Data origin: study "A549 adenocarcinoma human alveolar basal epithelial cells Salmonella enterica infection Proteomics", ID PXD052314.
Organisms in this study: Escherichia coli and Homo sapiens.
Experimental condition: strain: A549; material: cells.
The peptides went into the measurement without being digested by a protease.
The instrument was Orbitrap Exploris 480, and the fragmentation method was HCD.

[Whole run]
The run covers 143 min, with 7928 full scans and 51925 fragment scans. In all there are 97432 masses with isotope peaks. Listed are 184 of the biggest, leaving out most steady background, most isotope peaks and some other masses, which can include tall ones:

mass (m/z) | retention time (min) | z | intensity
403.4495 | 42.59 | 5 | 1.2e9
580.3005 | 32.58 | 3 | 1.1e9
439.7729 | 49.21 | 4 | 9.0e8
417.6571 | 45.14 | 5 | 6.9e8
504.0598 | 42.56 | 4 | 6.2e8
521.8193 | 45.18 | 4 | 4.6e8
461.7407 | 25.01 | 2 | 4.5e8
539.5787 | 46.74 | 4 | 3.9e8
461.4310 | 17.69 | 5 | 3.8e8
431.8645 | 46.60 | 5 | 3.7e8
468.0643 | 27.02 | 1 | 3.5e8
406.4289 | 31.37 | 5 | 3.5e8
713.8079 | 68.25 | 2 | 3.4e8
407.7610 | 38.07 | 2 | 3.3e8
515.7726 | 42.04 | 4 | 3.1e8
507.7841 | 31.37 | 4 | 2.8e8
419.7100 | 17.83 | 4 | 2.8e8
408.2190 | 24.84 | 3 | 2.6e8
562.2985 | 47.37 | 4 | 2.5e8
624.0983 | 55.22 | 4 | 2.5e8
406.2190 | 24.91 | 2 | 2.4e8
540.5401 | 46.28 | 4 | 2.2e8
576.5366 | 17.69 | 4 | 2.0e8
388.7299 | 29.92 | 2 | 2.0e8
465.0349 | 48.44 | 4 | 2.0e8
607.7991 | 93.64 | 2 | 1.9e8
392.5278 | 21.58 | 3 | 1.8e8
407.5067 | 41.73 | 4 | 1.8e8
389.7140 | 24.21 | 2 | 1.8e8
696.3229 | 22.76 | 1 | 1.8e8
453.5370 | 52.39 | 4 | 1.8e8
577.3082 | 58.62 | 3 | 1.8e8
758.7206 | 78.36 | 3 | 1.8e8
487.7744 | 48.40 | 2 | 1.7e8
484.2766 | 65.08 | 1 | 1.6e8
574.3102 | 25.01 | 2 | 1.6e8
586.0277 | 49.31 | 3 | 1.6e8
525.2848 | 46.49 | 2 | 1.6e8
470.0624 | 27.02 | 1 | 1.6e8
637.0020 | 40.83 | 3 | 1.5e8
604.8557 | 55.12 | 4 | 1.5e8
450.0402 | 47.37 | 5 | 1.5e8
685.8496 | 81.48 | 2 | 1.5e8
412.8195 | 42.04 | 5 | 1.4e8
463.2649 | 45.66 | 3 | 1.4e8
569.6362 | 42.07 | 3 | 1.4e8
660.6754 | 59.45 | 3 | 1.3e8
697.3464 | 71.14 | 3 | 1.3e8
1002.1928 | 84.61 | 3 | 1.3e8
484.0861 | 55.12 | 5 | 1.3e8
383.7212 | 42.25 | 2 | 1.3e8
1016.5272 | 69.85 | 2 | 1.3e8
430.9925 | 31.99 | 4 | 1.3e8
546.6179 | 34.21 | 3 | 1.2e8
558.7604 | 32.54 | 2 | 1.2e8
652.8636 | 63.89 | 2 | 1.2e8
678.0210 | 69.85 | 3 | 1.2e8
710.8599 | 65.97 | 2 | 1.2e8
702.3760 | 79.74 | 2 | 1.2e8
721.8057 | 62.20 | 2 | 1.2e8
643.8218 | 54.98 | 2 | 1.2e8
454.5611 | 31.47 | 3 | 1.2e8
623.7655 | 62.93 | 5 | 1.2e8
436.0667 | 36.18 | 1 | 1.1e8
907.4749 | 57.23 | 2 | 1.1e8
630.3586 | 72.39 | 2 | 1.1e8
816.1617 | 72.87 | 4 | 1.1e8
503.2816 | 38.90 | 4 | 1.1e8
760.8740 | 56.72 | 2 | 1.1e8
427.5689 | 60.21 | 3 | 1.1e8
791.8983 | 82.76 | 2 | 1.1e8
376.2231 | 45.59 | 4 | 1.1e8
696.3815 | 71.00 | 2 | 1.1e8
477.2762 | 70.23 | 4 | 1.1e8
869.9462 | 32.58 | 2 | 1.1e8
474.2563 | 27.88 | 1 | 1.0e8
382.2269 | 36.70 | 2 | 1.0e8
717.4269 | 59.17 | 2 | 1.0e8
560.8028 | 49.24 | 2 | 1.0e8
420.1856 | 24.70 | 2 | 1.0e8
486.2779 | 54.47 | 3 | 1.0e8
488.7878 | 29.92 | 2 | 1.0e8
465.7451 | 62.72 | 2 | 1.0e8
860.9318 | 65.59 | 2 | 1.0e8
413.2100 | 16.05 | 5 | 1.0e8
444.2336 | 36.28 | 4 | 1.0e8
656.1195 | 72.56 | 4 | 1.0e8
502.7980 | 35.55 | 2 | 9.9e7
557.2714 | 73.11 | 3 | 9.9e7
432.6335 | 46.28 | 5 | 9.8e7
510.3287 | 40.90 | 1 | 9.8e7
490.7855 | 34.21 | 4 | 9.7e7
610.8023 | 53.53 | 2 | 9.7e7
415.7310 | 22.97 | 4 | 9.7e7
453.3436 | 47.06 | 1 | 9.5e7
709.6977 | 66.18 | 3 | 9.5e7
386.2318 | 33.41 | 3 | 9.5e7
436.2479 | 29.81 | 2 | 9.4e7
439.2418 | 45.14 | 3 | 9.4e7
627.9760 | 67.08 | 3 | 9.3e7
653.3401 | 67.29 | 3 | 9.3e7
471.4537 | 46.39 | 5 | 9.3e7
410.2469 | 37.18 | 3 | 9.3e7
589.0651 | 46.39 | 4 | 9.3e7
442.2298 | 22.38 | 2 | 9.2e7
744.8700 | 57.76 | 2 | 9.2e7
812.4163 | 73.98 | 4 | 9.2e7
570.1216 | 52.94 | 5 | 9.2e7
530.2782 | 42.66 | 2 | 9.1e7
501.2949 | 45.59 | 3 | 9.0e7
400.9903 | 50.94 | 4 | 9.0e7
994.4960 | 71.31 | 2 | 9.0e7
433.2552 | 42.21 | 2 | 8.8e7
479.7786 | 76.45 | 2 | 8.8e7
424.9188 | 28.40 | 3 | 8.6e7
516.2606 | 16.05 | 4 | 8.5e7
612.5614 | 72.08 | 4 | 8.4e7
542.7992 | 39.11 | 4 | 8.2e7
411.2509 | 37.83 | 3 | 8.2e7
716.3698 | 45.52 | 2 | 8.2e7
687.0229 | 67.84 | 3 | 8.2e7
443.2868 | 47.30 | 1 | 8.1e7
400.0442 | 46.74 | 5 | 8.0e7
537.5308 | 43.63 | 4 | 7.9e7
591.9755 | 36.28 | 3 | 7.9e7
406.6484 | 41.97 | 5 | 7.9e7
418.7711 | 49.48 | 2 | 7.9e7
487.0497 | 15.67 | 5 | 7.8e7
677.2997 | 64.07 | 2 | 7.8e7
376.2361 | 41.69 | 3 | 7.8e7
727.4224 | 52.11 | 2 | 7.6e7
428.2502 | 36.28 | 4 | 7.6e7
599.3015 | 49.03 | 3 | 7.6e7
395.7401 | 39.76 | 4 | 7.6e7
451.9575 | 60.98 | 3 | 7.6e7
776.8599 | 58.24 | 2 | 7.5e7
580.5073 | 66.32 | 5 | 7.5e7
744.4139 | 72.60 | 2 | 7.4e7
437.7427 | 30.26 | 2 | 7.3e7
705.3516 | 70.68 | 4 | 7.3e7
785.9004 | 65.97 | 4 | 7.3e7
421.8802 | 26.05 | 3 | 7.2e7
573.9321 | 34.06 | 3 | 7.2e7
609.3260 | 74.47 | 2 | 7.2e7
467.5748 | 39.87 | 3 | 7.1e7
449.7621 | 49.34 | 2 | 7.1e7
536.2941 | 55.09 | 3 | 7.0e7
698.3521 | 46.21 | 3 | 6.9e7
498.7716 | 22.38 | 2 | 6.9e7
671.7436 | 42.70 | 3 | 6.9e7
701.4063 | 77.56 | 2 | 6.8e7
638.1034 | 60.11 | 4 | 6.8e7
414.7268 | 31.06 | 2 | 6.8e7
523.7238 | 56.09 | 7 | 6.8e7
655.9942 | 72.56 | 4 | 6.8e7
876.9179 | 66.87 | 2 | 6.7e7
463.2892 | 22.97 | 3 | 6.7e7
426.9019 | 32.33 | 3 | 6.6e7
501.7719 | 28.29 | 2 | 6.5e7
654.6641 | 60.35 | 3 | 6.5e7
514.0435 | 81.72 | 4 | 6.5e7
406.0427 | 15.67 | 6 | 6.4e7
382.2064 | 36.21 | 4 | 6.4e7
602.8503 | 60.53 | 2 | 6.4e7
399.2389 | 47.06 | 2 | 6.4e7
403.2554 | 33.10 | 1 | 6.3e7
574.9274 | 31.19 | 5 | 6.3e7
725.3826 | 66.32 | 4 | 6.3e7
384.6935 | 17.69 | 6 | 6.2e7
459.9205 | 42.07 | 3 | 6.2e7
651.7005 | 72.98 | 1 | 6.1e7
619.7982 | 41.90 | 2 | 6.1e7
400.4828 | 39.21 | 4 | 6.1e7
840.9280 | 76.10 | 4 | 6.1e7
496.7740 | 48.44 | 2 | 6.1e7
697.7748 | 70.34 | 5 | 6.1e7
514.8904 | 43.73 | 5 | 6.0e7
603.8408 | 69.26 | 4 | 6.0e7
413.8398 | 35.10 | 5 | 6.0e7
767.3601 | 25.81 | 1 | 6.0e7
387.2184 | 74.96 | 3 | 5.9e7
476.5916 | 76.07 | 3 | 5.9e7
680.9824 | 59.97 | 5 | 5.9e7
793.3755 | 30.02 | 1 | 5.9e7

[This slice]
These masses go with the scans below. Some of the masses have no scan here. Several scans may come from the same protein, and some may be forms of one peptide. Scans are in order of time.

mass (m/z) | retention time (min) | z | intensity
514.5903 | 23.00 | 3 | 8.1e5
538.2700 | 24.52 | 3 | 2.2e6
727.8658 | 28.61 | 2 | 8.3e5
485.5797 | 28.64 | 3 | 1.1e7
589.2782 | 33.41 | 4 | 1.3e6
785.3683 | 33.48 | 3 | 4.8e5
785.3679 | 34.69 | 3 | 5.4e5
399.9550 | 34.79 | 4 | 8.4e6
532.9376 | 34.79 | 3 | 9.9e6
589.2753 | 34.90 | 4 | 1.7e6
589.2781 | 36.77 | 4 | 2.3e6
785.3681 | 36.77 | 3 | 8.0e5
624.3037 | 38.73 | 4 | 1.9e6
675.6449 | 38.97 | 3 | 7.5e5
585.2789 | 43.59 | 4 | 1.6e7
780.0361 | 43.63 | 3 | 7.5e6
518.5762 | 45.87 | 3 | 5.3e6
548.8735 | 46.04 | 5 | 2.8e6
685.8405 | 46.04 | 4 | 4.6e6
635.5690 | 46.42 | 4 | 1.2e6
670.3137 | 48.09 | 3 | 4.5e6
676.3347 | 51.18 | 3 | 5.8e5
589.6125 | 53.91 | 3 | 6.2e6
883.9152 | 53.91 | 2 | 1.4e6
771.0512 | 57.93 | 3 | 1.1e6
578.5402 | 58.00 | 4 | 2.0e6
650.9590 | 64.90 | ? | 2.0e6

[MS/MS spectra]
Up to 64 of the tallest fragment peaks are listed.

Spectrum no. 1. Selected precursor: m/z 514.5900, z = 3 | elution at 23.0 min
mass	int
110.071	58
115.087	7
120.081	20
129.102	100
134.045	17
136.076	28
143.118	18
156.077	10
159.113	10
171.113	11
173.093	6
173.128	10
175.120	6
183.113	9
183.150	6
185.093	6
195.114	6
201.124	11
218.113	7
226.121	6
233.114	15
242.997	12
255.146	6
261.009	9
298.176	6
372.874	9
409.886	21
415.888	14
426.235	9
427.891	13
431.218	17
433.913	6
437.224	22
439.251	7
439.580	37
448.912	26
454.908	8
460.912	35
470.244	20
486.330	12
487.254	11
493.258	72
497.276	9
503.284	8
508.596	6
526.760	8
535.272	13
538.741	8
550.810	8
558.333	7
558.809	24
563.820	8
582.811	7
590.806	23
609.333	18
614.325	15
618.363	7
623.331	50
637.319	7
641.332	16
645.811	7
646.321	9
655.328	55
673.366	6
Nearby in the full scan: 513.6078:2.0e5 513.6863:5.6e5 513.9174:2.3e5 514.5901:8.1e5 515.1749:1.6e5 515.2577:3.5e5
Fragment matches: 134.045: y1 +D, 233.114: y2 +V, 171.113: b2 +AV, 526.760: b9^2, 590.806: b10^2 +K, 655.328: b11^2 +E, 646.321: b11-H2O^2, 143.118: a2, 493.258: parent-CH4SO^3, 120.081: imm. F
Assignment: AVFRGRMSM[Oxidation]KEVD
Confidence: low
Competing matches: AVFRGRM[Oxidation]SMKEVD (low)
Protein: Tubulin beta chain (TUBB, P07437) (or a close relative)

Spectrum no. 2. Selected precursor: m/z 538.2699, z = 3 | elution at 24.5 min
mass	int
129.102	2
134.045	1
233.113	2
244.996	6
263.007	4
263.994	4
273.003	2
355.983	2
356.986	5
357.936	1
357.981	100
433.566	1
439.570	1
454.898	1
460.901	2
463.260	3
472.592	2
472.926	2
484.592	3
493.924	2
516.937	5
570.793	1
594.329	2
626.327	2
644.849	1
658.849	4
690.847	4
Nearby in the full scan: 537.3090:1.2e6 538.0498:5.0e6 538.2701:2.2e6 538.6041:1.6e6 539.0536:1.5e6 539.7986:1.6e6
Fragment matches: 134.045: y1 +D, 233.113: y2 +V, 626.327: b11^2, 690.847: b12^2 +E, 516.937: parent-CH4SO^3
Assignment: AAVFRGRM[Oxidation]SMKEVD
Confidence: very low
Competing matches: AAVFRGRMSM[Oxidation]KEVD (very low)
Protein: Tubulin beta chain (TUBB, P07437) (or a close relative), if the peptide is right

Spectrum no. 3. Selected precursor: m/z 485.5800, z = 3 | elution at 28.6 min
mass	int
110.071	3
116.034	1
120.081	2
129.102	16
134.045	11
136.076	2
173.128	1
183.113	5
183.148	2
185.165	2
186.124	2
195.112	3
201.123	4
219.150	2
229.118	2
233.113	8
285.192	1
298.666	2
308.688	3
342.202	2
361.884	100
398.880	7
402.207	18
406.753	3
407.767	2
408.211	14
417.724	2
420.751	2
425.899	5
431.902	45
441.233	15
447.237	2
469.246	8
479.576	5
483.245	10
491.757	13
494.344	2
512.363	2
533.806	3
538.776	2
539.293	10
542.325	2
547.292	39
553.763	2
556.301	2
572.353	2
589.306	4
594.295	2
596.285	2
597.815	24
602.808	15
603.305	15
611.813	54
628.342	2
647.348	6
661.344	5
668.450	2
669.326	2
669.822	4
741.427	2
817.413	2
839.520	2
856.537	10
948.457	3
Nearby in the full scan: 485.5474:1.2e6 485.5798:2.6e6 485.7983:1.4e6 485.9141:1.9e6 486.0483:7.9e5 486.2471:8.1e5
Fragment matches: 134.045: y1 +D, 233.113: y2 +V, 308.688: b5^2, 417.724: b7^2 +MS, 483.245: b8^2 +M, 547.292: b9^2 +K, 611.813: b10^2 +E, 661.344: b11^2 +V, 116.034: y1-H2O, 596.285: y10-NH3^2, 669.326: y11-H2O^2, 669.822: y11-NH3^2, 817.413: b7-NH3, 948.457: b8-NH3, 538.776: b9-NH3^2, 602.808: b10-H2O^2, 603.305: b10-NH3^2, 219.150: a2, 479.576: parent-H2O^3, 120.081: imm. F
Assignment: VFRGRMSMKEVD
Confidence: very high
Protein: Tubulin beta chain (TUBB, P07437) (or a close relative)

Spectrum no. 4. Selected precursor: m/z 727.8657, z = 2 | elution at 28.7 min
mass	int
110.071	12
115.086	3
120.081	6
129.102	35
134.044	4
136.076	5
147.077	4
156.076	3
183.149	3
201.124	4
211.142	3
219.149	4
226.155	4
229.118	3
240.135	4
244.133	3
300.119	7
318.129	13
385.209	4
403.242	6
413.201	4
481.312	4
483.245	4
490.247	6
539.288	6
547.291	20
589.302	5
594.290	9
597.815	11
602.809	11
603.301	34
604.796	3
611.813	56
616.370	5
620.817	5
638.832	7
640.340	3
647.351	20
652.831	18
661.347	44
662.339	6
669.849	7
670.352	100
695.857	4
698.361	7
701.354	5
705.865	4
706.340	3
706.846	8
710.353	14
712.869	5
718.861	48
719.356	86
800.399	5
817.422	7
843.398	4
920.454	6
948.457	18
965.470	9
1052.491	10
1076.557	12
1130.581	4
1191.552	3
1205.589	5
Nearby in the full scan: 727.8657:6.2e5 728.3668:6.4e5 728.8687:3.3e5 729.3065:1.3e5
The same neutral mass as scan 3, in a different charge state and at about the same time. Shared peaks include that scan's b8^2, b9^2, b10^2, b11^2 and y1.
Fragment matches: 134.044: y1 +D, 490.247: y4 +KEV, 1052.491: y9, 604.796: y10^2 +R, 403.242: b3 +VFR, 616.370: b5 +GR, 965.470: b8 +MSM, 483.245: b8^2, 547.291: b9^2 +K, 611.813: b10^2 +E, 661.347: b11^2 +V, 1191.552: y10-NH3, 817.422: b7-NH3, 948.457: b8-NH3, 1076.557: b9-NH3, 1205.589: b10-NH3, 602.809: b10-H2O^2, 603.301: b10-NH3^2, 652.831: b11-NH3^2, 219.149: a2, 718.861: parent-H2O^2, 719.356: parent-NH3^2, 201.124: internal EV-CO, 229.118: internal EV, 120.081: imm. F
Assignment: VFRGRMSMKEVD
Confidence: very high
Protein: Tubulin beta chain (TUBB, P07437) (or a close relative)

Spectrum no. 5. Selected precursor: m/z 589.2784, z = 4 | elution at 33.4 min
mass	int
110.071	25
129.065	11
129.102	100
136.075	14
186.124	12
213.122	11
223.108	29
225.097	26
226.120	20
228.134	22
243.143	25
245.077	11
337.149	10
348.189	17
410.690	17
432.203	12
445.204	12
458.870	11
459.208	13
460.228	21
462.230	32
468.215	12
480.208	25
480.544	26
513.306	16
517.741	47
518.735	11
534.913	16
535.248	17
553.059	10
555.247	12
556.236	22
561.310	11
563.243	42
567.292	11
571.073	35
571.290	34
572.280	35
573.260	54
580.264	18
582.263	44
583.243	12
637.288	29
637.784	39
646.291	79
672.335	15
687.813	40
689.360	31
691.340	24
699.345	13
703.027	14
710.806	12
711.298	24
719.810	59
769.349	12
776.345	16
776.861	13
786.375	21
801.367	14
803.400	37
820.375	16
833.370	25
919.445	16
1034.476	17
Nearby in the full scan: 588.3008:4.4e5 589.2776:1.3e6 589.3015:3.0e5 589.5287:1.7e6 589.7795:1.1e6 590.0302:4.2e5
Fragment matches: 348.189: y3 +KNS, 462.230: y4 +N, 689.360: y6 +VQ, 803.400: y7 +N, 432.203: b4, 563.243: b5 +M, 691.340: b6 +K, 820.375: b7 +E, 410.690: b7^2, 919.445: b8 +V, 460.228: b8^2, 1034.476: b9 +D, 517.741: b9^2, 582.263: b10^2 +E, 646.291: b11^2 +Q, 719.810: b12^2 +M[Oxidation], 480.208: b12^3, 776.345: b13^2 +L, 833.370: b14^2 +N, 445.204: y4-NH3, 223.108: y4-NH3^2, 572.280: y5-H2O, 573.260: y5-NH3, 672.335: y6-NH3, 786.375: y7-NH3, 637.288: b11-H2O^2, 637.784: b11-NH3^2, 710.806: b12-H2O^2, 711.298: b12-NH3^2, 535.248: a5, 228.134: internal LN, 243.143: internal NK, 245.077: internal DE, 480.544: b12^3 isotope
Assignment: GRMSMKEVDEQM[Oxidation]LNVQNKNS
Confidence: very high
Protein: Tubulin beta chain (TUBB, P07437) (or a close relative)

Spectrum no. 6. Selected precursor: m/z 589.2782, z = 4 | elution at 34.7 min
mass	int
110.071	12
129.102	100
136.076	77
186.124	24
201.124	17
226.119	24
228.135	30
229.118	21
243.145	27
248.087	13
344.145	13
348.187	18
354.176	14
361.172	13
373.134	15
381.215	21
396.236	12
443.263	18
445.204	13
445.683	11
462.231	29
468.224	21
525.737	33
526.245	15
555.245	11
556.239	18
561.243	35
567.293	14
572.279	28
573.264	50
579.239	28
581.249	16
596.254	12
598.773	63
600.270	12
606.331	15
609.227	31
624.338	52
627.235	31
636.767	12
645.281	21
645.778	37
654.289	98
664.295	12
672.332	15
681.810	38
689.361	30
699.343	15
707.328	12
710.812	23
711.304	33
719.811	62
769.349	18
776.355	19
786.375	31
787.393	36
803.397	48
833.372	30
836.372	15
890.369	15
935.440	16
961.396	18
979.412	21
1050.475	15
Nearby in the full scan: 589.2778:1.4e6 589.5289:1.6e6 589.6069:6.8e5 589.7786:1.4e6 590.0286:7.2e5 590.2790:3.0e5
Same precursor as scan 5. A modification may sit on another residue here, which would move the fragments between the two sites. The peaks in common include that scan's b12^2, b13^2, b14^2, y3, y4, y6 and y7.
Fragment matches: 348.187: y3 +KNS, 462.231: y4 +N, 689.361: y6 +VQ, 803.397: y7 +N, 361.172: b3 +GRM[Oxidation], 579.239: b5 +SM, 707.328: b6 +K, 354.176: b6^2, 836.372: b7 +E, 935.440: b8 +V, 468.224: b8^2, 1050.475: b9 +D, 525.737: b9^2, 654.289: b11^2 +EQ, 719.811: b12^2 +M, 776.355: b13^2 +L, 833.372: b14^2 +N, 445.204: y4-NH3, 572.279: y5-H2O, 573.264: y5-NH3, 672.332: y6-NH3, 786.375: y7-NH3, 344.145: b3-NH3, 581.249: b10-H2O^2, 645.281: b11-H2O^2, 645.778: b11-NH3^2, 710.812: b12-H2O^2, 711.304: b12-NH3^2, 201.124: internal EV-CO, 228.135: internal LN, 229.118: internal EV, 243.145: internal NK, 373.134: internal DEQ
Assignment: GRM[Oxidation]SMKEVDEQMLNVQNKNS
Confidence: moderate
Competing matches: GRMSM[Oxidation]KEVDEQMLNVQNKNS (very low)
Protein: Tubulin beta chain (TUBB, P07437) (or a close relative)
Probable co-eluting peptide: EGDHSTPPSAYGSVKAY/3 at m/z 589.27, with 381.215: y3, 624.338: y6, 627.235: b6, 787.393: y7, 979.412: b10

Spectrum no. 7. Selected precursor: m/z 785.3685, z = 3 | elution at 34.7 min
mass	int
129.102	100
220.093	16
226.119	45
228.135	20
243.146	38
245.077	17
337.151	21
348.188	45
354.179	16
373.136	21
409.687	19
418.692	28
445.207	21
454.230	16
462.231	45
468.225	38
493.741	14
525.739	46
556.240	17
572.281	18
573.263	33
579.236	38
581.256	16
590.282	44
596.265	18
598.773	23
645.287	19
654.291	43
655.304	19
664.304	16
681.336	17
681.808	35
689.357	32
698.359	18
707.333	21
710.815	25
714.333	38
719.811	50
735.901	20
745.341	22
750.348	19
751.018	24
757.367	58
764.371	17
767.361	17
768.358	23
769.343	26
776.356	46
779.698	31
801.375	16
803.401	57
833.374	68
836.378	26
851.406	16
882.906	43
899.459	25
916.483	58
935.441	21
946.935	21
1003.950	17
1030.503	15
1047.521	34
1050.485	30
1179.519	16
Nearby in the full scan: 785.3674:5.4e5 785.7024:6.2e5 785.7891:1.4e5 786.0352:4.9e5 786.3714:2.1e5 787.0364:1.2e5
Same neutral mass as scan 5, at another charge. A modification may sit on another residue here, which would move the fragments between the two sites. Shared peaks include scan 5's b12^2, b13^2, b14^2, y3, y4, y6 and y7.
Fragment matches: 220.093: y2 +NS, 348.188: y3 +K, 462.231: y4 +N, 590.282: y5 +Q, 689.357: y6 +V, 803.401: y7 +N, 916.483: y8 +L, 1047.521: y9 +M, 579.236: b5, 707.333: b6 +K, 836.378: b7 +E, 418.692: b7^2, 935.441: b8 +V, 468.225: b8^2, 525.739: b9^2 +D, 1179.519: b10 +E, 654.291: b11^2 +Q, 719.811: b12^2 +M, 776.356: b13^2 +L, 833.374: b14^2 +N, 882.906: b15^2 +V, 946.935: b16^2 +Q, 1003.950: b17^2 +N, 445.207: y4-NH3, 572.281: y5-H2O, 573.263: y5-NH3, 899.459: y8-NH3, 1030.503: y9-NH3, 409.687: b7-H2O^2, 581.256: b10-H2O^2, 645.287: b11-H2O^2, 779.698: parent-NH3^3, 228.135: internal LN, 243.146: internal NK, 245.077: internal DE, 373.136: internal DEQ
Assignment: GRM[Oxidation]SMKEVDEQMLNVQNKNS
Confidence: moderate
Competing matches: GRMSM[Oxidation]KEVDEQMLNVQNKNS (very low)
Protein: Tubulin beta chain (TUBB, P07437) (or a close relative)

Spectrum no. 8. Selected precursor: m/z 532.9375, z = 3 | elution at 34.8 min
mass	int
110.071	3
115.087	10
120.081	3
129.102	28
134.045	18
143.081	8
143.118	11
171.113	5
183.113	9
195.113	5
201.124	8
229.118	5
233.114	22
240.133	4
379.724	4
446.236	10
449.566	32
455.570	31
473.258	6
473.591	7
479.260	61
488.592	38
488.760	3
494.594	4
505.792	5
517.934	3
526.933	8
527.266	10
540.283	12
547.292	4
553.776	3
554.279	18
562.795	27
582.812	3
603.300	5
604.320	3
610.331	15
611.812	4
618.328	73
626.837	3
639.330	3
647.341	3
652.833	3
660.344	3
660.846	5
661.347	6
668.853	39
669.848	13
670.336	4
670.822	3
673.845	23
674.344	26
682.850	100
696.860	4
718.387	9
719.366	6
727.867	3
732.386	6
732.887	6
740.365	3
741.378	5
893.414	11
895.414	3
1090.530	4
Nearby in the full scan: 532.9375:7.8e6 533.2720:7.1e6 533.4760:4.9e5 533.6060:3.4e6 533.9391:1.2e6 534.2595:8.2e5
Relative to scan 3, the neutral mass is about 142.07 Da heavier. The peaks in common include scan 3's y1 and y2. Moved by the same mass, divided by the ion's charge: that scan's b5^2 to 379.724 (b7^2 here), b7^2 to 488.760 (b9^2 here), b8^2 to 554.279 (b10^2 here), b9^2 to 618.328 (b11^2 here), b10^2 to 682.850 (b12^2 here).
Fragment matches: 134.045: y1 +D, 233.114: y2 +V, 727.867: y12^2, 143.081: b2 +AA, 379.724: b7^2, 488.760: b9^2 +MS, 554.279: b10^2 +M, 618.328: b11^2 +K, 682.850: b12^2 +E, 732.386: b13^2 +V, 1090.530: b10-NH3, 673.845: b12-H2O^2, 674.344: b12-NH3^2, 115.087: a2, 526.933: parent-H2O^3, 527.266: parent-NH3^3, 143.118: internal AV-CO, 171.113: internal AV, 201.124: internal EV-CO, 229.118: internal EV, 120.081: imm. F, 732.887: b13^2 isotope
Assignment: AAVFRGRMSMKEVD
Confidence: very high
Protein: Tubulin beta chain (TUBB, P07437) (or a close relative)

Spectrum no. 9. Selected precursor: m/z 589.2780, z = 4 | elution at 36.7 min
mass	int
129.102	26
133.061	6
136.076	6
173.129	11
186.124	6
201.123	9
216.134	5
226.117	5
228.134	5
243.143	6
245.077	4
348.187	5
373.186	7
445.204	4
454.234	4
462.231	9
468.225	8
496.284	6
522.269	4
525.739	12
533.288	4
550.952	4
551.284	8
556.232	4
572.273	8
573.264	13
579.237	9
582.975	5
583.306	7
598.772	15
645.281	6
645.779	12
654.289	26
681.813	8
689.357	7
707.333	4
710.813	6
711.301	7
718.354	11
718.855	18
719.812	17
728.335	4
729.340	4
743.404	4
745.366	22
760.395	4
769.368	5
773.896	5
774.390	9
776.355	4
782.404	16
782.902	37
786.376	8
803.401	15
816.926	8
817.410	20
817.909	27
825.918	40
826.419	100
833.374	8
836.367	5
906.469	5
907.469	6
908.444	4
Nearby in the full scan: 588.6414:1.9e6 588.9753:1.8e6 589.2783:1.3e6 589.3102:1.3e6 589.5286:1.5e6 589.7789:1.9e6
The same precursor as scan 5, but 3 min later. A modification may sit on another residue here, which would move the fragments between the two sites. Shared peaks include scan 5's b12^2, b13^2, b14^2, y3, y4, y6 and y7.
Fragment matches: 348.187: y3 +KNS, 462.231: y4 +N, 689.357: y6 +VQ, 803.401: y7 +N, 579.237: b5, 707.333: b6 +K, 468.225: b8^2 +EV, 525.739: b9^2 +D, 654.289: b11^2 +EQ, 719.812: b12^2 +M, 776.355: b13^2 +L, 833.374: b14^2 +N, 445.204: y4-NH3, 573.264: y5-NH3, 786.376: y7-NH3, 645.281: b11-H2O^2, 645.779: b11-NH3^2, 711.301: b12-NH3^2
Assignment: GRM[Oxidation]SMKEVDEQMLNVQNKNS
Confidence: low
Competing matches: GRMSM[Oxidation]KEVDEQMLNVQNKNS (low)
Protein: Tubulin beta chain (TUBB, P07437) (or a close relative)

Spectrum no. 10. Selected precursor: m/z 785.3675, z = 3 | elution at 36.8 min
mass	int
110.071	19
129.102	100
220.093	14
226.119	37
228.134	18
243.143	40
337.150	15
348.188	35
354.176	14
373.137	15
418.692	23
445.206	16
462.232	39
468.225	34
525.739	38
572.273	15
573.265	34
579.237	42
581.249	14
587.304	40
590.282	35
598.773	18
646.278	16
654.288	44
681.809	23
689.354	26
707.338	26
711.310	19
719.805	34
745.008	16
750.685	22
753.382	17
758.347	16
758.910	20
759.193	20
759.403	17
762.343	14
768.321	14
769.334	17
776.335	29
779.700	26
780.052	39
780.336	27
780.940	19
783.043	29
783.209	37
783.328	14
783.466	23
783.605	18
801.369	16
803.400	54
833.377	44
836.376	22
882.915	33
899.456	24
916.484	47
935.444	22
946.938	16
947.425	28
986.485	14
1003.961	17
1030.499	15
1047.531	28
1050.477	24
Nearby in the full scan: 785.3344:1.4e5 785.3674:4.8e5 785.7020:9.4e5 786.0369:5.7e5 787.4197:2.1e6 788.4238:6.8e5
The same neutral mass as scan 5, at another charge, but 3 min later. A modification may sit on another residue here, which would move the fragments between the two sites. Shared peaks include scan 5's b12^2, b14^2, y3, y4, y6 and y7.
Fragment matches: 220.093: y2 +NS, 348.188: y3 +K, 462.232: y4 +N, 590.282: y5 +Q, 689.354: y6 +V, 803.400: y7 +N, 916.484: y8 +L, 1047.531: y9 +M, 579.237: b5, 707.338: b6 +K, 354.176: b6^2, 836.376: b7 +E, 418.692: b7^2, 935.444: b8 +V, 468.225: b8^2, 1050.477: b9 +D, 525.739: b9^2, 654.288: b11^2 +EQ, 719.805: b12^2 +M, 833.377: b14^2 +LN, 882.915: b15^2 +V, 946.938: b16^2 +Q, 1003.961: b17^2 +N, 445.206: y4-NH3, 572.273: y5-H2O, 573.265: y5-NH3, 899.456: y8-NH3, 1030.499: y9-NH3, 581.249: b10-H2O^2, 779.700: parent-NH3^3, 228.134: internal LN, 243.143: internal NK, 373.137: internal DEQ
Assignment: GRM[Oxidation]SMKEVDEQMLNVQNKNS
Confidence: low
Competing matches: GRMSM[Oxidation]KEVDEQMLNVQNKNS (very low)
Protein: Tubulin beta chain (TUBB, P07437) (or a close relative)

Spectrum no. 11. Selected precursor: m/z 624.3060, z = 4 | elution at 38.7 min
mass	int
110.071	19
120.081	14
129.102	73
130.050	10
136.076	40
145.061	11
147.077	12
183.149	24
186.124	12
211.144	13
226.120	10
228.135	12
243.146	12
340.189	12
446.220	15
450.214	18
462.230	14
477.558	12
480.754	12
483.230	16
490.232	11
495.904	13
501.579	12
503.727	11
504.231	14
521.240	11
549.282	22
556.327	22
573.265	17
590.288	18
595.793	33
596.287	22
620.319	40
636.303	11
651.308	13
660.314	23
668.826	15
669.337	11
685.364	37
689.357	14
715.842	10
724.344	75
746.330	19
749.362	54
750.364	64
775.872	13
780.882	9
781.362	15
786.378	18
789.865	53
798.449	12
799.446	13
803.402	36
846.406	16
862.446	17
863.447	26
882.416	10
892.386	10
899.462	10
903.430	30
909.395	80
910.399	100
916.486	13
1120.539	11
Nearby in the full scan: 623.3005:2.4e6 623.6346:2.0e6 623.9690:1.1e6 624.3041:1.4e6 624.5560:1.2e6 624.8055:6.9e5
Against scan 5, this peptide measures about 140.11 Da heavier. Shared peaks include scan 5's y4, y6 and y7. Shifted by that mass, divided by the ion's charge: that scan's b12^2 to 789.865 (b13^2 here), b13^2 to 846.406 (b14^2 here), b14^2 to 903.430 (b15^2 here).
Fragment matches: 462.230: y4, 590.288: y5 +Q, 689.357: y6 +V, 803.402: y7 +N, 916.486: y8 +L, 636.303: y16^3, 595.793: b10^2, 660.314: b11^2 +E, 724.344: b12^2 +Q, 483.230: b12^3, 789.865: b13^2 +M, 846.406: b14^2 +L, 903.430: b15^2 +N, 573.265: y5-NH3, 786.378: y7-NH3, 899.462: y8-NH3, 651.308: b11-H2O^2
Assignment: RGRMSMKEVDEQMLNVQNKNS
Confidence: high
Protein: Tubulin beta chain (TUBB, P07437) (or a close relative)
Probable co-eluting peptide: SGETAKGDYPLEAVRM[Oxidation]Q/3 at m/z 623.30, with 145.061: b2, 147.077: y1, 450.214: y3, 549.282: y4, 620.319: y5, 746.330: b8, 749.362: y6, 862.446: y7, 909.395: b9

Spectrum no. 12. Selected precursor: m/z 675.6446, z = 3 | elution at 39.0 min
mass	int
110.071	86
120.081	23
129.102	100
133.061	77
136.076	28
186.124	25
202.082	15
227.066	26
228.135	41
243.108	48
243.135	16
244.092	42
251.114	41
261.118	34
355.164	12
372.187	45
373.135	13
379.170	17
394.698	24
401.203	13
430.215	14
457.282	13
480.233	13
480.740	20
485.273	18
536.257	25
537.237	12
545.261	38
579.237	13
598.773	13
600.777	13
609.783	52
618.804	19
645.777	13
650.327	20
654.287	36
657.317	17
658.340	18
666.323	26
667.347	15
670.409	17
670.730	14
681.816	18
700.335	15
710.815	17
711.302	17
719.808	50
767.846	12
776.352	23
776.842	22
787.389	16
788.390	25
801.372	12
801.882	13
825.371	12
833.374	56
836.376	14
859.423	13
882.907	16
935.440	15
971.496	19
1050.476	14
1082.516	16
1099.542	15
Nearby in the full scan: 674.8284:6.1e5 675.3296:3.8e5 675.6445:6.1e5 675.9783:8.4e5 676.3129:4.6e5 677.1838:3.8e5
Relative to scan 5, the neutral mass is about 329.17 Da lighter. The peaks in common include that scan's b12^2, b13^2 and b14^2. Shifted by that mass: that scan's y4 to 133.061 (y1 here).
Fragment matches: 133.061: y1 +N, 261.118: y2 +Q, 579.237: b5, 836.376: b7 +KE, 935.440: b8 +V, 1050.476: b9 +D, 654.287: b11^2 +EQ, 719.808: b12^2 +M, 776.352: b13^2 +L, 833.374: b14^2 +N, 882.907: b15^2 +V, 243.108: y2-H2O, 244.092: y2-NH3, 645.777: b11-NH3^2, 711.302: b12-NH3^2, 373.135: internal DEQ
Assignment: GRM[Oxidation]SMKEVDEQMLNVQN
Confidence: low
Competing matches: GRMSM[Oxidation]KEVDEQMLNVQN (low)
Protein: Tubulin beta chain (TUBB, P07437) (or a close relative)

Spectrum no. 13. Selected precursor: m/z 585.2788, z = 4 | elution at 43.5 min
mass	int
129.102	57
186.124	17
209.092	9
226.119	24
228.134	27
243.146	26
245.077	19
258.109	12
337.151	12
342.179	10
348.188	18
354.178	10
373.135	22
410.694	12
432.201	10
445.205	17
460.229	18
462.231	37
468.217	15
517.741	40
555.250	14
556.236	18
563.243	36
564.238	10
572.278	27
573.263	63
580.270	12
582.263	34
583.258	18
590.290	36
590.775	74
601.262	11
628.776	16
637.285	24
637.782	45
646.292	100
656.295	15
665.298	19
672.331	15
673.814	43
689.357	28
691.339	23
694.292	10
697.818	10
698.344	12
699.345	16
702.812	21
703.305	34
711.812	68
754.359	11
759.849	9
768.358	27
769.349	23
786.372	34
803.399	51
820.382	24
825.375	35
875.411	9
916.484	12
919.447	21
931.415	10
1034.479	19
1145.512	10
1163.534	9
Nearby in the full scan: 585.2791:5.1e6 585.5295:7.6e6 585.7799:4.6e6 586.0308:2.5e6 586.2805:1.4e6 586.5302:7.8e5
Against scan 5, the neutral mass is about 16.00 Da lighter. Shared peaks include scan 5's b9, b9^2, b10^2, b11^2, y3, y4, y6 and y7. Moved by the same mass, divided by the ion's charge: that scan's b12^2 to 711.812, b13^2 to 768.358, b14^2 to 825.375.
Fragment matches: 348.188: y3 +KNS, 462.231: y4 +N, 590.290: y5 +Q, 689.357: y6 +V, 803.399: y7 +N, 916.484: y8 +L, 432.201: b4, 563.243: b5 +M, 691.339: b6 +K, 820.382: b7 +E, 410.694: b7^2, 919.447: b8 +V, 460.229: b8^2, 1034.479: b9 +D, 517.741: b9^2, 582.263: b10^2 +E, 646.292: b11^2 +Q, 711.812: b12^2 +M, 768.358: b13^2 +L, 825.375: b14^2 +N, 445.205: y4-NH3, 572.278: y5-H2O, 573.263: y5-NH3, 672.331: y6-NH3, 786.372: y7-NH3, 1145.512: b10-H2O, 637.285: b11-H2O^2, 637.782: b11-NH3^2, 702.812: b12-H2O^2, 703.305: b12-NH3^2, 759.849: b13-NH3^2, 228.134: internal LN, 243.146: internal NK, 245.077: internal DE, 258.109: internal EQ, 342.179: internal NVQ, 373.135: internal DEQ
Assignment: GRMSMKEVDEQMLNVQNKNS
Confidence: very high
Protein: Tubulin beta chain (TUBB, P07437) (or a close relative)

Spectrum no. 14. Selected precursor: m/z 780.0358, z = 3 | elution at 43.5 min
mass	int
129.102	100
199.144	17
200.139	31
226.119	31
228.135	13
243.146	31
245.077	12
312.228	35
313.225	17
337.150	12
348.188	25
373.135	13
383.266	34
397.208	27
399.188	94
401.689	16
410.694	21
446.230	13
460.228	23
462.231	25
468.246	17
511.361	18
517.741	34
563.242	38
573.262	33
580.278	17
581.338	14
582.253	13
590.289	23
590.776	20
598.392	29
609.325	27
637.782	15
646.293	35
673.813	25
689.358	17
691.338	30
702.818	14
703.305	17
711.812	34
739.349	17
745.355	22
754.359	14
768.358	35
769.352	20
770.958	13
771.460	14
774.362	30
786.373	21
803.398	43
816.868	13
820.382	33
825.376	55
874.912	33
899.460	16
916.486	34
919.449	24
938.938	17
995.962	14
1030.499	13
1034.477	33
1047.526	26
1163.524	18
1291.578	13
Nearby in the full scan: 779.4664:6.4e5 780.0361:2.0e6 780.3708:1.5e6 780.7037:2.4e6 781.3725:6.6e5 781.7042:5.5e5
Same neutral mass as scan 13, at another charge and at about the same time. The peaks in common include that scan's b13^2, b14^2, y3, y4, y5, y6, y7 and y8.
Fragment matches: 348.188: y3 +KNS, 462.231: y4 +N, 590.289: y5 +Q, 689.358: y6 +V, 803.398: y7 +N, 916.486: y8 +L, 1047.526: y9 +M, 563.242: b5, 691.338: b6 +K, 820.382: b7 +E, 410.694: b7^2, 919.449: b8 +V, 460.228: b8^2, 1034.477: b9 +D, 517.741: b9^2, 1163.524: b10 +E, 1291.578: b11 +Q, 646.293: b11^2, 711.812: b12^2 +M, 768.358: b13^2 +L, 825.376: b14^2 +N, 874.912: b15^2 +V, 938.938: b16^2 +Q, 995.962: b17^2 +N, 573.262: y5-NH3, 786.373: y7-NH3, 899.460: y8-NH3, 1030.499: y9-NH3, 401.689: b7-H2O^2, 637.782: b11-NH3^2, 703.305: b12-NH3^2, 816.868: b14-NH3^2, 774.362: parent-NH3^3, 200.139: internal LN-CO, 228.135: internal LN, 243.146: internal NK, 245.077: internal DE, 373.135: internal DEQ
Assignment: GRMSMKEVDEQMLNVQNKNS
Confidence: very high
Protein: Tubulin beta chain (TUBB, P07437) (or a close relative)

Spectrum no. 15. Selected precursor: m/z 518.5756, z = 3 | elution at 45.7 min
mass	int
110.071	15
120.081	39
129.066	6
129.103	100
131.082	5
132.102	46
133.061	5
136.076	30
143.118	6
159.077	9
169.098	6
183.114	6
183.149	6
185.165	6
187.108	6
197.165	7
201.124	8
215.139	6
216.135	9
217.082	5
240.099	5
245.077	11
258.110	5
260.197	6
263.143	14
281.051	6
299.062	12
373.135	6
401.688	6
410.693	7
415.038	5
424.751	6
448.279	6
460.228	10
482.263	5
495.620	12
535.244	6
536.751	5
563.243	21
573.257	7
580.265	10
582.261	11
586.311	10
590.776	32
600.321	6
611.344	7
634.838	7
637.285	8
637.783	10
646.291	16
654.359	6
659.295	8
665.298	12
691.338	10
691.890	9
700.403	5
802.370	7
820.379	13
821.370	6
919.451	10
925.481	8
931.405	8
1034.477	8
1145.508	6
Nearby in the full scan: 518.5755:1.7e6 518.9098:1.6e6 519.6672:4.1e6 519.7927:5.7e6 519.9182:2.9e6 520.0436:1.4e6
Relative to scan 14, this peptide measures about 784.38 Da lighter. The peaks in common include that scan's b5, b6, b7, b7^2, b8, b8^2, b9 and b11^2. Shifted by that mass: scan 14's y8 to 132.102 (y1 here), y9 to 263.143 (y2 here).
Fragment matches: 132.102: y1 +L, 263.143: y2 +M, 563.243: b5, 691.338: b6 +K, 820.379: b7 +E, 410.693: b7^2, 919.451: b8 +V, 460.228: b8^2, 1034.477: b9 +D, 582.261: b10^2 +E, 646.291: b11^2 +Q, 802.370: b7-H2O, 401.688: b7-H2O^2, 1145.508: b10-H2O, 573.257: b10-H2O^2, 637.285: b11-H2O^2, 637.783: b11-NH3^2, 535.244: a5, 373.135: internal DEQ
Assignment: GRMSMKEVDEQML
Confidence: very high
Protein: Tubulin beta chain (TUBB, P07437) (or a close relative)

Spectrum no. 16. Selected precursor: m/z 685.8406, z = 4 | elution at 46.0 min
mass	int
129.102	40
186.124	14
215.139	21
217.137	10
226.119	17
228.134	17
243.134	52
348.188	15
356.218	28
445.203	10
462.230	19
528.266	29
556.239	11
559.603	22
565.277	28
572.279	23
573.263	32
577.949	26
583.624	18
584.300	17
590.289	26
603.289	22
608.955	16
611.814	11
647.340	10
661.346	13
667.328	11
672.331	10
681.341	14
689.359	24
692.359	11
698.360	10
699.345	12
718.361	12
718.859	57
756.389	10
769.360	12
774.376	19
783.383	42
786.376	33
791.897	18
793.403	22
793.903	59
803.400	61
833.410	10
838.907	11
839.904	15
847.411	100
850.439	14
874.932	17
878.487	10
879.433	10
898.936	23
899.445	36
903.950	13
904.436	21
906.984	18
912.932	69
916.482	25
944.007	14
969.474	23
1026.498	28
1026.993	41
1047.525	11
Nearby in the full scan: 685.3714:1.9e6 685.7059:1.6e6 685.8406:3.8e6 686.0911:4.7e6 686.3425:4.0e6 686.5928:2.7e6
Against scan 11, the neutral mass is about 246.14 Da heavier. The peaks in common include that scan's y4, y5, y6, y7 and y8. Shifted by that mass, divided by the ion's charge: that scan's b10^2 to 718.859 (b12^2 here), b11^2 to 783.383 (b13^2 here), b12^2 to 847.411 (b14^2 here), b12^3 to 565.277 (b14^3 here), b13^2 to 912.932 (b15^2 here).
Fragment matches: 348.188: y3 +KNS, 462.230: y4 +N, 590.289: y5 +Q, 689.359: y6 +V, 803.400: y7 +N, 916.482: y8 +L, 1047.525: y9 +M, 611.814: b10^2, 661.346: b11^2 +V, 718.859: b12^2 +D, 783.383: b13^2 +E, 847.411: b14^2 +Q, 565.277: b14^3, 912.932: b15^2 +M, 608.955: b15^3, 969.474: b16^2 +L, 1026.498: b17^2 +N, 445.203: y4-NH3, 572.279: y5-H2O, 573.263: y5-NH3, 672.331: y6-NH3, 786.376: y7-NH3, 879.433: y15-H2O^2, 774.376: b13-H2O^2, 681.341: parent-H2O^4, 228.134: internal LN, 1026.993: b17^2 isotope
Assignment: VFRGRMSMKEVDEQMLNVQNKNS
Confidence: very high
Protein: Tubulin beta chain (TUBB, P07437) (or a close relative)

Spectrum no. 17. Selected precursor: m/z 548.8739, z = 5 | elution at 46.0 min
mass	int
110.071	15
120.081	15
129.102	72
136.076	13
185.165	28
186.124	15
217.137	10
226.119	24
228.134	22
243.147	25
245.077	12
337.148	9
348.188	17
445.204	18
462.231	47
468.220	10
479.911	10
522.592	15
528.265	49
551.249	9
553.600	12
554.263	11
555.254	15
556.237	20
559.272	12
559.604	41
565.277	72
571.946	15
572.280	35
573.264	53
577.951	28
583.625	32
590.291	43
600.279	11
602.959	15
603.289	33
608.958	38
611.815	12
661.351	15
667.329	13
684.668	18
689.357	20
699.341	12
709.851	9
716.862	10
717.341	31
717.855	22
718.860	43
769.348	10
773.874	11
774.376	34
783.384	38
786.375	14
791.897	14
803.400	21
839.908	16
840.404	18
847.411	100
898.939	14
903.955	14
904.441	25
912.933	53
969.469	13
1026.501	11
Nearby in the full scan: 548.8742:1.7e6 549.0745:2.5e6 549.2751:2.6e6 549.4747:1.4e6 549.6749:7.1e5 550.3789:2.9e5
Same neutral mass as scan 16, in a different charge state and at about the same time. Recurring here: that scan's b15^3, b16^2, b17^2, y3, y4, y5, y6 and y7.
Fragment matches: 348.188: y3 +KNS, 462.231: y4 +N, 590.291: y5 +Q, 689.357: y6 +V, 803.400: y7 +N, 611.815: b10^2, 661.351: b11^2 +V, 718.860: b12^2 +D, 783.384: b13^2 +E, 522.592: b13^3, 847.411: b14^2 +Q, 565.277: b14^3, 912.933: b15^2 +M, 608.958: b15^3, 969.469: b16^2 +L, 1026.501: b17^2 +N, 684.668: b17^3, 445.204: y4-NH3, 572.280: y5-H2O, 573.264: y5-NH3, 786.375: y7-NH3, 709.851: b12-H2O^2, 774.376: b13-H2O^2, 228.134: internal LN, 243.147: internal NK, 245.077: internal DE, 120.081: imm. F
Assignment: VFRGRMSMKEVDEQMLNVQNKNS
Confidence: very high
Protein: Tubulin beta chain (TUBB, P07437) (or a close relative)

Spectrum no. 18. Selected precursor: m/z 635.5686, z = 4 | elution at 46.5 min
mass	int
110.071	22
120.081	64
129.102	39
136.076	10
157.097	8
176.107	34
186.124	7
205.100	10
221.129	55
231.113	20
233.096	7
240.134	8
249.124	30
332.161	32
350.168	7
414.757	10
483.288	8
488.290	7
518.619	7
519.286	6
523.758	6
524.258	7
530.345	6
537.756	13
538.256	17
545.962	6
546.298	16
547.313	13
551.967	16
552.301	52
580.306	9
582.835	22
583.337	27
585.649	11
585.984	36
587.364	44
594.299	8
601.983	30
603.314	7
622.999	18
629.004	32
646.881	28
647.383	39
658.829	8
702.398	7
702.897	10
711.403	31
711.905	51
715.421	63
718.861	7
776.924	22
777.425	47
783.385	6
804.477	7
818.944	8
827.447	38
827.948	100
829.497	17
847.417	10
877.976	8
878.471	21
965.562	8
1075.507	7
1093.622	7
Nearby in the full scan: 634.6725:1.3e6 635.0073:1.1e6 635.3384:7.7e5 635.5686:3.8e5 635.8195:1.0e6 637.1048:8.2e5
Relative to scan 17, this peptide measures about 201.09 Da lighter. Recurring here: that scan's b12^2, b13^2 and b14^2.
Fragment matches: 488.290: y4, 715.421: y6 +LN, 718.861: b12^2, 783.385: b13^2 +E, 847.417: b14^2 +Q, 129.102: y1-H2O, 603.314: b10-NH3^2, 120.081: imm. F
Assignment: VFRGRMSMKEVDEQMLNVQNK
Confidence: moderate
Protein: Tubulin beta chain (TUBB, P07437) (or a close relative), if the peptide is right

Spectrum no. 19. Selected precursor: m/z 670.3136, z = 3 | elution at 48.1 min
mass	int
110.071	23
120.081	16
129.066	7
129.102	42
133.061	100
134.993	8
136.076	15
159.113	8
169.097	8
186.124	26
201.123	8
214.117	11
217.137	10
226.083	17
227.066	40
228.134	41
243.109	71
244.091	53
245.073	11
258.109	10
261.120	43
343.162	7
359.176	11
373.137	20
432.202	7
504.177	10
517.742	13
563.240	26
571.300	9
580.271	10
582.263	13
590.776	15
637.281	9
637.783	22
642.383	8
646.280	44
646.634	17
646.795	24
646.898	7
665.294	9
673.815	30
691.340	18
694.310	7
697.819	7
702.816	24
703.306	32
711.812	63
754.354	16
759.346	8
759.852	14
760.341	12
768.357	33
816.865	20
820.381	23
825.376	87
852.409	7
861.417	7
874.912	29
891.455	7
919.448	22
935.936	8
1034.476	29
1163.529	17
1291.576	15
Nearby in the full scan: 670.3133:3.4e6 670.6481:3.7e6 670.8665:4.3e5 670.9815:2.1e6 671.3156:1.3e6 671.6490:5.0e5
Compared with scan 14, this peptide measures about 329.17 Da lighter. Shared peaks include that scan's b9, b9^2, b10, b11, b12^2, b13^2, b14^2 and b15^2. Moved by the same mass: scan 14's y4 to 133.061 (y1 here), y5 to 261.120 (y2 here).
Fragment matches: 133.061: y1 +N, 261.120: y2 +Q, 432.202: b4, 563.240: b5 +M, 691.340: b6 +K, 820.381: b7 +E, 919.448: b8 +V, 1034.476: b9 +D, 517.742: b9^2, 1163.529: b10 +E, 582.263: b10^2, 1291.576: b11 +Q, 711.812: b12^2 +M, 768.357: b13^2 +L, 825.376: b14^2 +N, 874.912: b15^2 +V, 243.109: y2-H2O, 244.091: y2-NH3, 343.162: y3-NH3, 637.281: b11-H2O^2, 637.783: b11-NH3^2, 703.306: b12-NH3^2, 759.346: b13-H2O^2, 816.865: b14-NH3^2, 891.455: a8, 186.124: internal NV-CO, 214.117: internal NV, 228.134: internal LN, 258.109: internal EQ, 359.176: internal MLN, 373.137: internal DEQ, 504.177: internal DEQM, 759.852: b13-H2O^2 isotope
Assignment: GRMSMKEVDEQMLNVQN
Confidence: very high
Protein: Tubulin beta chain (TUBB, P07437) (or a close relative)

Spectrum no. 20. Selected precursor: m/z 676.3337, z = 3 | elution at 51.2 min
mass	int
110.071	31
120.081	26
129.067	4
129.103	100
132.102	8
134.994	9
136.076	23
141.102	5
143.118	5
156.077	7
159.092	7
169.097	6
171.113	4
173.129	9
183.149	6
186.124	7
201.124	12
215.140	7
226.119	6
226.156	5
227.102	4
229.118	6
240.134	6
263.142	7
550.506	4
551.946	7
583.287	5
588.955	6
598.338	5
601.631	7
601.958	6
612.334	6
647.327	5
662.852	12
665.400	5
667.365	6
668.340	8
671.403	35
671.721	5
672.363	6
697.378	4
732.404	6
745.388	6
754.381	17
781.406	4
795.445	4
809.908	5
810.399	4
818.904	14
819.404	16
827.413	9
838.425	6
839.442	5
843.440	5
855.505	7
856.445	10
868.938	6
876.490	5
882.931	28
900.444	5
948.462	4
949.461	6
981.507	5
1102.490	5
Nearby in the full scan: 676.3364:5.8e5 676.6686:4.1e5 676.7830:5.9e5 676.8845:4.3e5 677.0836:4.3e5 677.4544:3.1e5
Compared with scan 15, this peptide measures about 473.27 Da heavier. The peaks in common include that scan's y1 and y2. Shifted by that mass, divided by the ion's charge: that scan's b7^2 to 647.327 (b11^2 here), b10^2 to 818.904 (b14^2 here), b11^2 to 882.931 (b15^2 here).
Fragment matches: 132.102: y1 +L, 263.142: y2 +M, 171.113: b2 +AV, 647.327: b11^2, 754.381: b13^2 +VD, 818.904: b14^2 +E, 882.931: b15^2 +Q, 948.462: b16^2 +M, 143.118: a2, 120.081: imm. F, 819.404: b14^2 isotope
Assignment: AVFRGRMSMKEVDEQML
Confidence: high
Protein: Tubulin beta chain (TUBB, P07437) (or a close relative)

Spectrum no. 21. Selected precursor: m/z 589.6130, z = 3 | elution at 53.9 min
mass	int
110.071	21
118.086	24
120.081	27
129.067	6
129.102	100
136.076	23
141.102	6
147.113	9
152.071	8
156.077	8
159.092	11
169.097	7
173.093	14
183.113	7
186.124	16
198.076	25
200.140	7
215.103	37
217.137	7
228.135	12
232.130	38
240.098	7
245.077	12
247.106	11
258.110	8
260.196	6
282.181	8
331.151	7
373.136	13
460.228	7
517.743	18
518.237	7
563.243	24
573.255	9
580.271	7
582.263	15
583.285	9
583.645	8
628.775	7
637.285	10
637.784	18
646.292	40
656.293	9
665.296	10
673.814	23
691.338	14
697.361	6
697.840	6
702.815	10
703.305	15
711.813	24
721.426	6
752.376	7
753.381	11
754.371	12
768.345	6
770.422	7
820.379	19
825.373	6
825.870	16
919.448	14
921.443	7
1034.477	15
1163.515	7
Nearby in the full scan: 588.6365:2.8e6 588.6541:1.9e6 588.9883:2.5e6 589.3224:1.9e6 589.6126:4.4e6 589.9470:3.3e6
Relative to scan 15, this peptide measures about 213.11 Da heavier. Recurring here: scan 15's b5, b6, b7, b8, b8^2, b9, b10^2 and b11^2.
Fragment matches: 118.086: y1 +V, 232.130: y2 +N, 563.243: b5, 691.338: b6 +K, 820.379: b7 +E, 919.448: b8 +V, 460.228: b8^2, 1034.477: b9 +D, 517.743: b9^2, 1163.515: b10 +E, 582.263: b10^2, 646.292: b11^2 +Q, 711.813: b12^2 +M, 825.373: b14^2 +LN, 215.103: y2-NH3, 573.255: b10-H2O^2, 637.285: b11-H2O^2, 637.784: b11-NH3^2, 703.305: b12-NH3^2, 200.140: internal LN-CO, 228.135: internal LN, 240.098: internal EQ-H2O, 245.077: internal DE, 258.110: internal EQ, 373.136: internal DEQ
Assignment: GRMSMKEVDEQMLNV
Confidence: very high
Protein: Tubulin beta chain (TUBB, P07437) (or a close relative)

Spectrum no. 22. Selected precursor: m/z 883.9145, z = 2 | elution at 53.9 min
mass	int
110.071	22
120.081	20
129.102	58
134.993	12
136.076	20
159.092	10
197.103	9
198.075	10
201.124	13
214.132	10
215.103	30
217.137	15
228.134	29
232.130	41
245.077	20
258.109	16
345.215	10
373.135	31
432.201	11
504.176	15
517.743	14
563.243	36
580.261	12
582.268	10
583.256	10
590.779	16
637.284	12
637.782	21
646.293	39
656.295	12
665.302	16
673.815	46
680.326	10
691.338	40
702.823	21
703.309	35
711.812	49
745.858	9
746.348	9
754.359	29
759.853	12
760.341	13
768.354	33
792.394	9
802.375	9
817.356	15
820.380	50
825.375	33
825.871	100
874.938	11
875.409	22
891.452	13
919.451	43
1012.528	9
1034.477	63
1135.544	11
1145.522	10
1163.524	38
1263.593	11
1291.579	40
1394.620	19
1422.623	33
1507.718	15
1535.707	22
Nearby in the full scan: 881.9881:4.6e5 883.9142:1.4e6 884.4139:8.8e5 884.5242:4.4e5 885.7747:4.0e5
The same neutral mass as scan 21, at another charge and at about the same time. Shared peaks include that scan's b9, b9^2, b10, b10^2, b11^2, b12^2, b14^2 and y2.
Fragment matches: 232.130: y2 +NV, 345.215: y3 +L, 214.132: b2 +GR, 432.201: b4 +MS, 563.243: b5 +M, 691.338: b6 +K, 820.380: b7 +E, 919.451: b8 +V, 1034.477: b9 +D, 517.743: b9^2, 1163.524: b10 +E, 582.268: b10^2, 1291.579: b11 +Q, 646.293: b11^2, 1422.623: b12 +M, 711.812: b12^2, 1535.707: b13 +L, 768.354: b13^2, 825.375: b14^2 +N, 215.103: y2-NH3, 702.823: y12-H2O^2, 197.103: b2-NH3, 802.375: b7-H2O, 1145.522: b10-H2O, 637.284: b11-H2O^2, 637.782: b11-NH3^2, 703.309: b12-NH3^2, 891.452: a8, 1394.620: a12, 1507.718: a13, 875.409: parent-NH3^2, 228.134: internal LN, 245.077: internal DE, 258.109: internal EQ, 373.135: internal DEQ, 504.176: internal DEQM
Assignment: GRMSMKEVDEQMLNV
Confidence: very high
Protein: Tubulin beta chain (TUBB, P07437) (or a close relative)

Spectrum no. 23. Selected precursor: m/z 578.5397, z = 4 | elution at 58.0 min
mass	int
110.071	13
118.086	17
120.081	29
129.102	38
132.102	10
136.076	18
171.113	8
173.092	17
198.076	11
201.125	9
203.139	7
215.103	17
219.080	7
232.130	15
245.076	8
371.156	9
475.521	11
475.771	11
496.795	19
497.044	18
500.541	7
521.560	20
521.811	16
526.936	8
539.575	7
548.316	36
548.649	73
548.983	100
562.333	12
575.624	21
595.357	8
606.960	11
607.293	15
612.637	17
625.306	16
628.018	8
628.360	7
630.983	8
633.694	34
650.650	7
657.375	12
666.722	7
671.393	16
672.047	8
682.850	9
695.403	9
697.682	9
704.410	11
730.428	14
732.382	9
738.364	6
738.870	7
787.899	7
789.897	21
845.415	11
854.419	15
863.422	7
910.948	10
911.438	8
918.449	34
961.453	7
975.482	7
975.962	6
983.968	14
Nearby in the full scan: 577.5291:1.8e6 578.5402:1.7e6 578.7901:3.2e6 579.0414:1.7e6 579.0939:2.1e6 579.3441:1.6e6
Compared with scan 21, the neutral mass is about 544.31 Da heavier. Recurring here: scan 21's y1 and y2. Shifted by that mass, divided by the ion's charge: that scan's b8^2 to 732.382 (b13^2 here), b9^2 to 789.897 (b14^2 here), b10^2 to 854.419 (b15^2 here), b11^2 to 918.449 (b16^2 here), b12^2 to 983.968 (b17^2 here).
Fragment matches: 118.086: y1 +V, 232.130: y2 +N, 682.850: b12^2, 732.382: b13^2 +V, 789.897: b14^2 +D, 526.936: b14^3, 854.419: b15^2 +E, 918.449: b16^2 +Q, 612.637: b16^3, 983.968: b17^2 +M, 215.103: y2-NH3, 845.415: b15-H2O^2, 120.081: imm. F
Assignment: AAVFRGRMSMKEVDEQMLNV
Confidence: high
Protein: Tubulin beta chain (TUBB, P07437) (or a close relative)

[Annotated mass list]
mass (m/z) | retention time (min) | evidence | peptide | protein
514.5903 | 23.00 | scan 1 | AVFRGRMSM[Oxidation]KEVD (site uncertain) | TUBB (or a close relative)
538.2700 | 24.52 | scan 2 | AAVFRGRM[Oxidation]SMKEVD (only a guess) | TUBB (or a close relative), if the peptide is right
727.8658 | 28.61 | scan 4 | VFRGRMSMKEVD | TUBB (or a close relative)
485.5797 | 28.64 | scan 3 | VFRGRMSMKEVD | TUBB (or a close relative)
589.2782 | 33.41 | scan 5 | GRMSMKEVDEQM[Oxidation]LNVQNKNS | TUBB (or a close relative)
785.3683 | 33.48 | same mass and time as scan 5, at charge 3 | GRMSMKEVDEQM[Oxidation]LNVQNKNS | TUBB (or a close relative)
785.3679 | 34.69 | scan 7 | GRM[Oxidation]SMKEVDEQMLNVQNKNS (site uncertain) | TUBB (or a close relative)
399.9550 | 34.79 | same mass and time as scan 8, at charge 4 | AAVFRGRMSMKEVD | TUBB (or a close relative)
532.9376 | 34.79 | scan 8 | AAVFRGRMSMKEVD | TUBB (or a close relative)
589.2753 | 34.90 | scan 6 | GRM[Oxidation]SMKEVDEQMLNVQNKNS (site uncertain) | TUBB (or a close relative)
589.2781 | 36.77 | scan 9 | GRM[Oxidation]SMKEVDEQMLNVQNKNS (site uncertain) | TUBB (or a close relative)
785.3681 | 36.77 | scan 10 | GRM[Oxidation]SMKEVDEQMLNVQNKNS (site uncertain) | TUBB (or a close relative)
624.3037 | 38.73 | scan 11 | RGRMSMKEVDEQMLNVQNKNS | TUBB (or a close relative)
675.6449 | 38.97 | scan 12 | GRM[Oxidation]SMKEVDEQMLNVQN (site uncertain) | TUBB (or a close relative)
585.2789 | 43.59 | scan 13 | GRMSMKEVDEQMLNVQNKNS | TUBB (or a close relative)
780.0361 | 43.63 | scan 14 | GRMSMKEVDEQMLNVQNKNS | TUBB (or a close relative)
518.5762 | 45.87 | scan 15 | GRMSMKEVDEQML | TUBB (or a close relative)
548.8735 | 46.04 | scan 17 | VFRGRMSMKEVDEQMLNVQNKNS | TUBB (or a close relative)
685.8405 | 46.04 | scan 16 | VFRGRMSMKEVDEQMLNVQNKNS | TUBB (or a close relative)
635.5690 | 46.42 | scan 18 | VFRGRMSMKEVDEQMLNVQNK (uncertain) | TUBB (or a close relative), if the peptide is right
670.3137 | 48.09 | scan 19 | GRMSMKEVDEQMLNVQN | TUBB (or a close relative)
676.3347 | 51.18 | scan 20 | AVFRGRMSMKEVDEQML | TUBB (or a close relative)
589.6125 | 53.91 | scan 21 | GRMSMKEVDEQMLNV | TUBB (or a close relative)
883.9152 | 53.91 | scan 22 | GRMSMKEVDEQMLNV | TUBB (or a close relative)
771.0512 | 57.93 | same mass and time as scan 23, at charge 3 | AAVFRGRMSMKEVDEQMLNV | TUBB (or a close relative)
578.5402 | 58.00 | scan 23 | AAVFRGRMSMKEVDEQMLNV | TUBB (or a close relative)
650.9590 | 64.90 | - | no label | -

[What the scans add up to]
- Scans 1, 3, 4, 5, 6, 7, 8, 9, 10, 11, 12, 13, 14, 15, 16, 17, 19, 20, 21, 22 and 23: 11 peptides of Tubulin beta chain (TUBB, P07437). These scans cover residues 314-338 of its 444 residues. Each could also come from a close relative. Scans 2 and 18 may belong here too.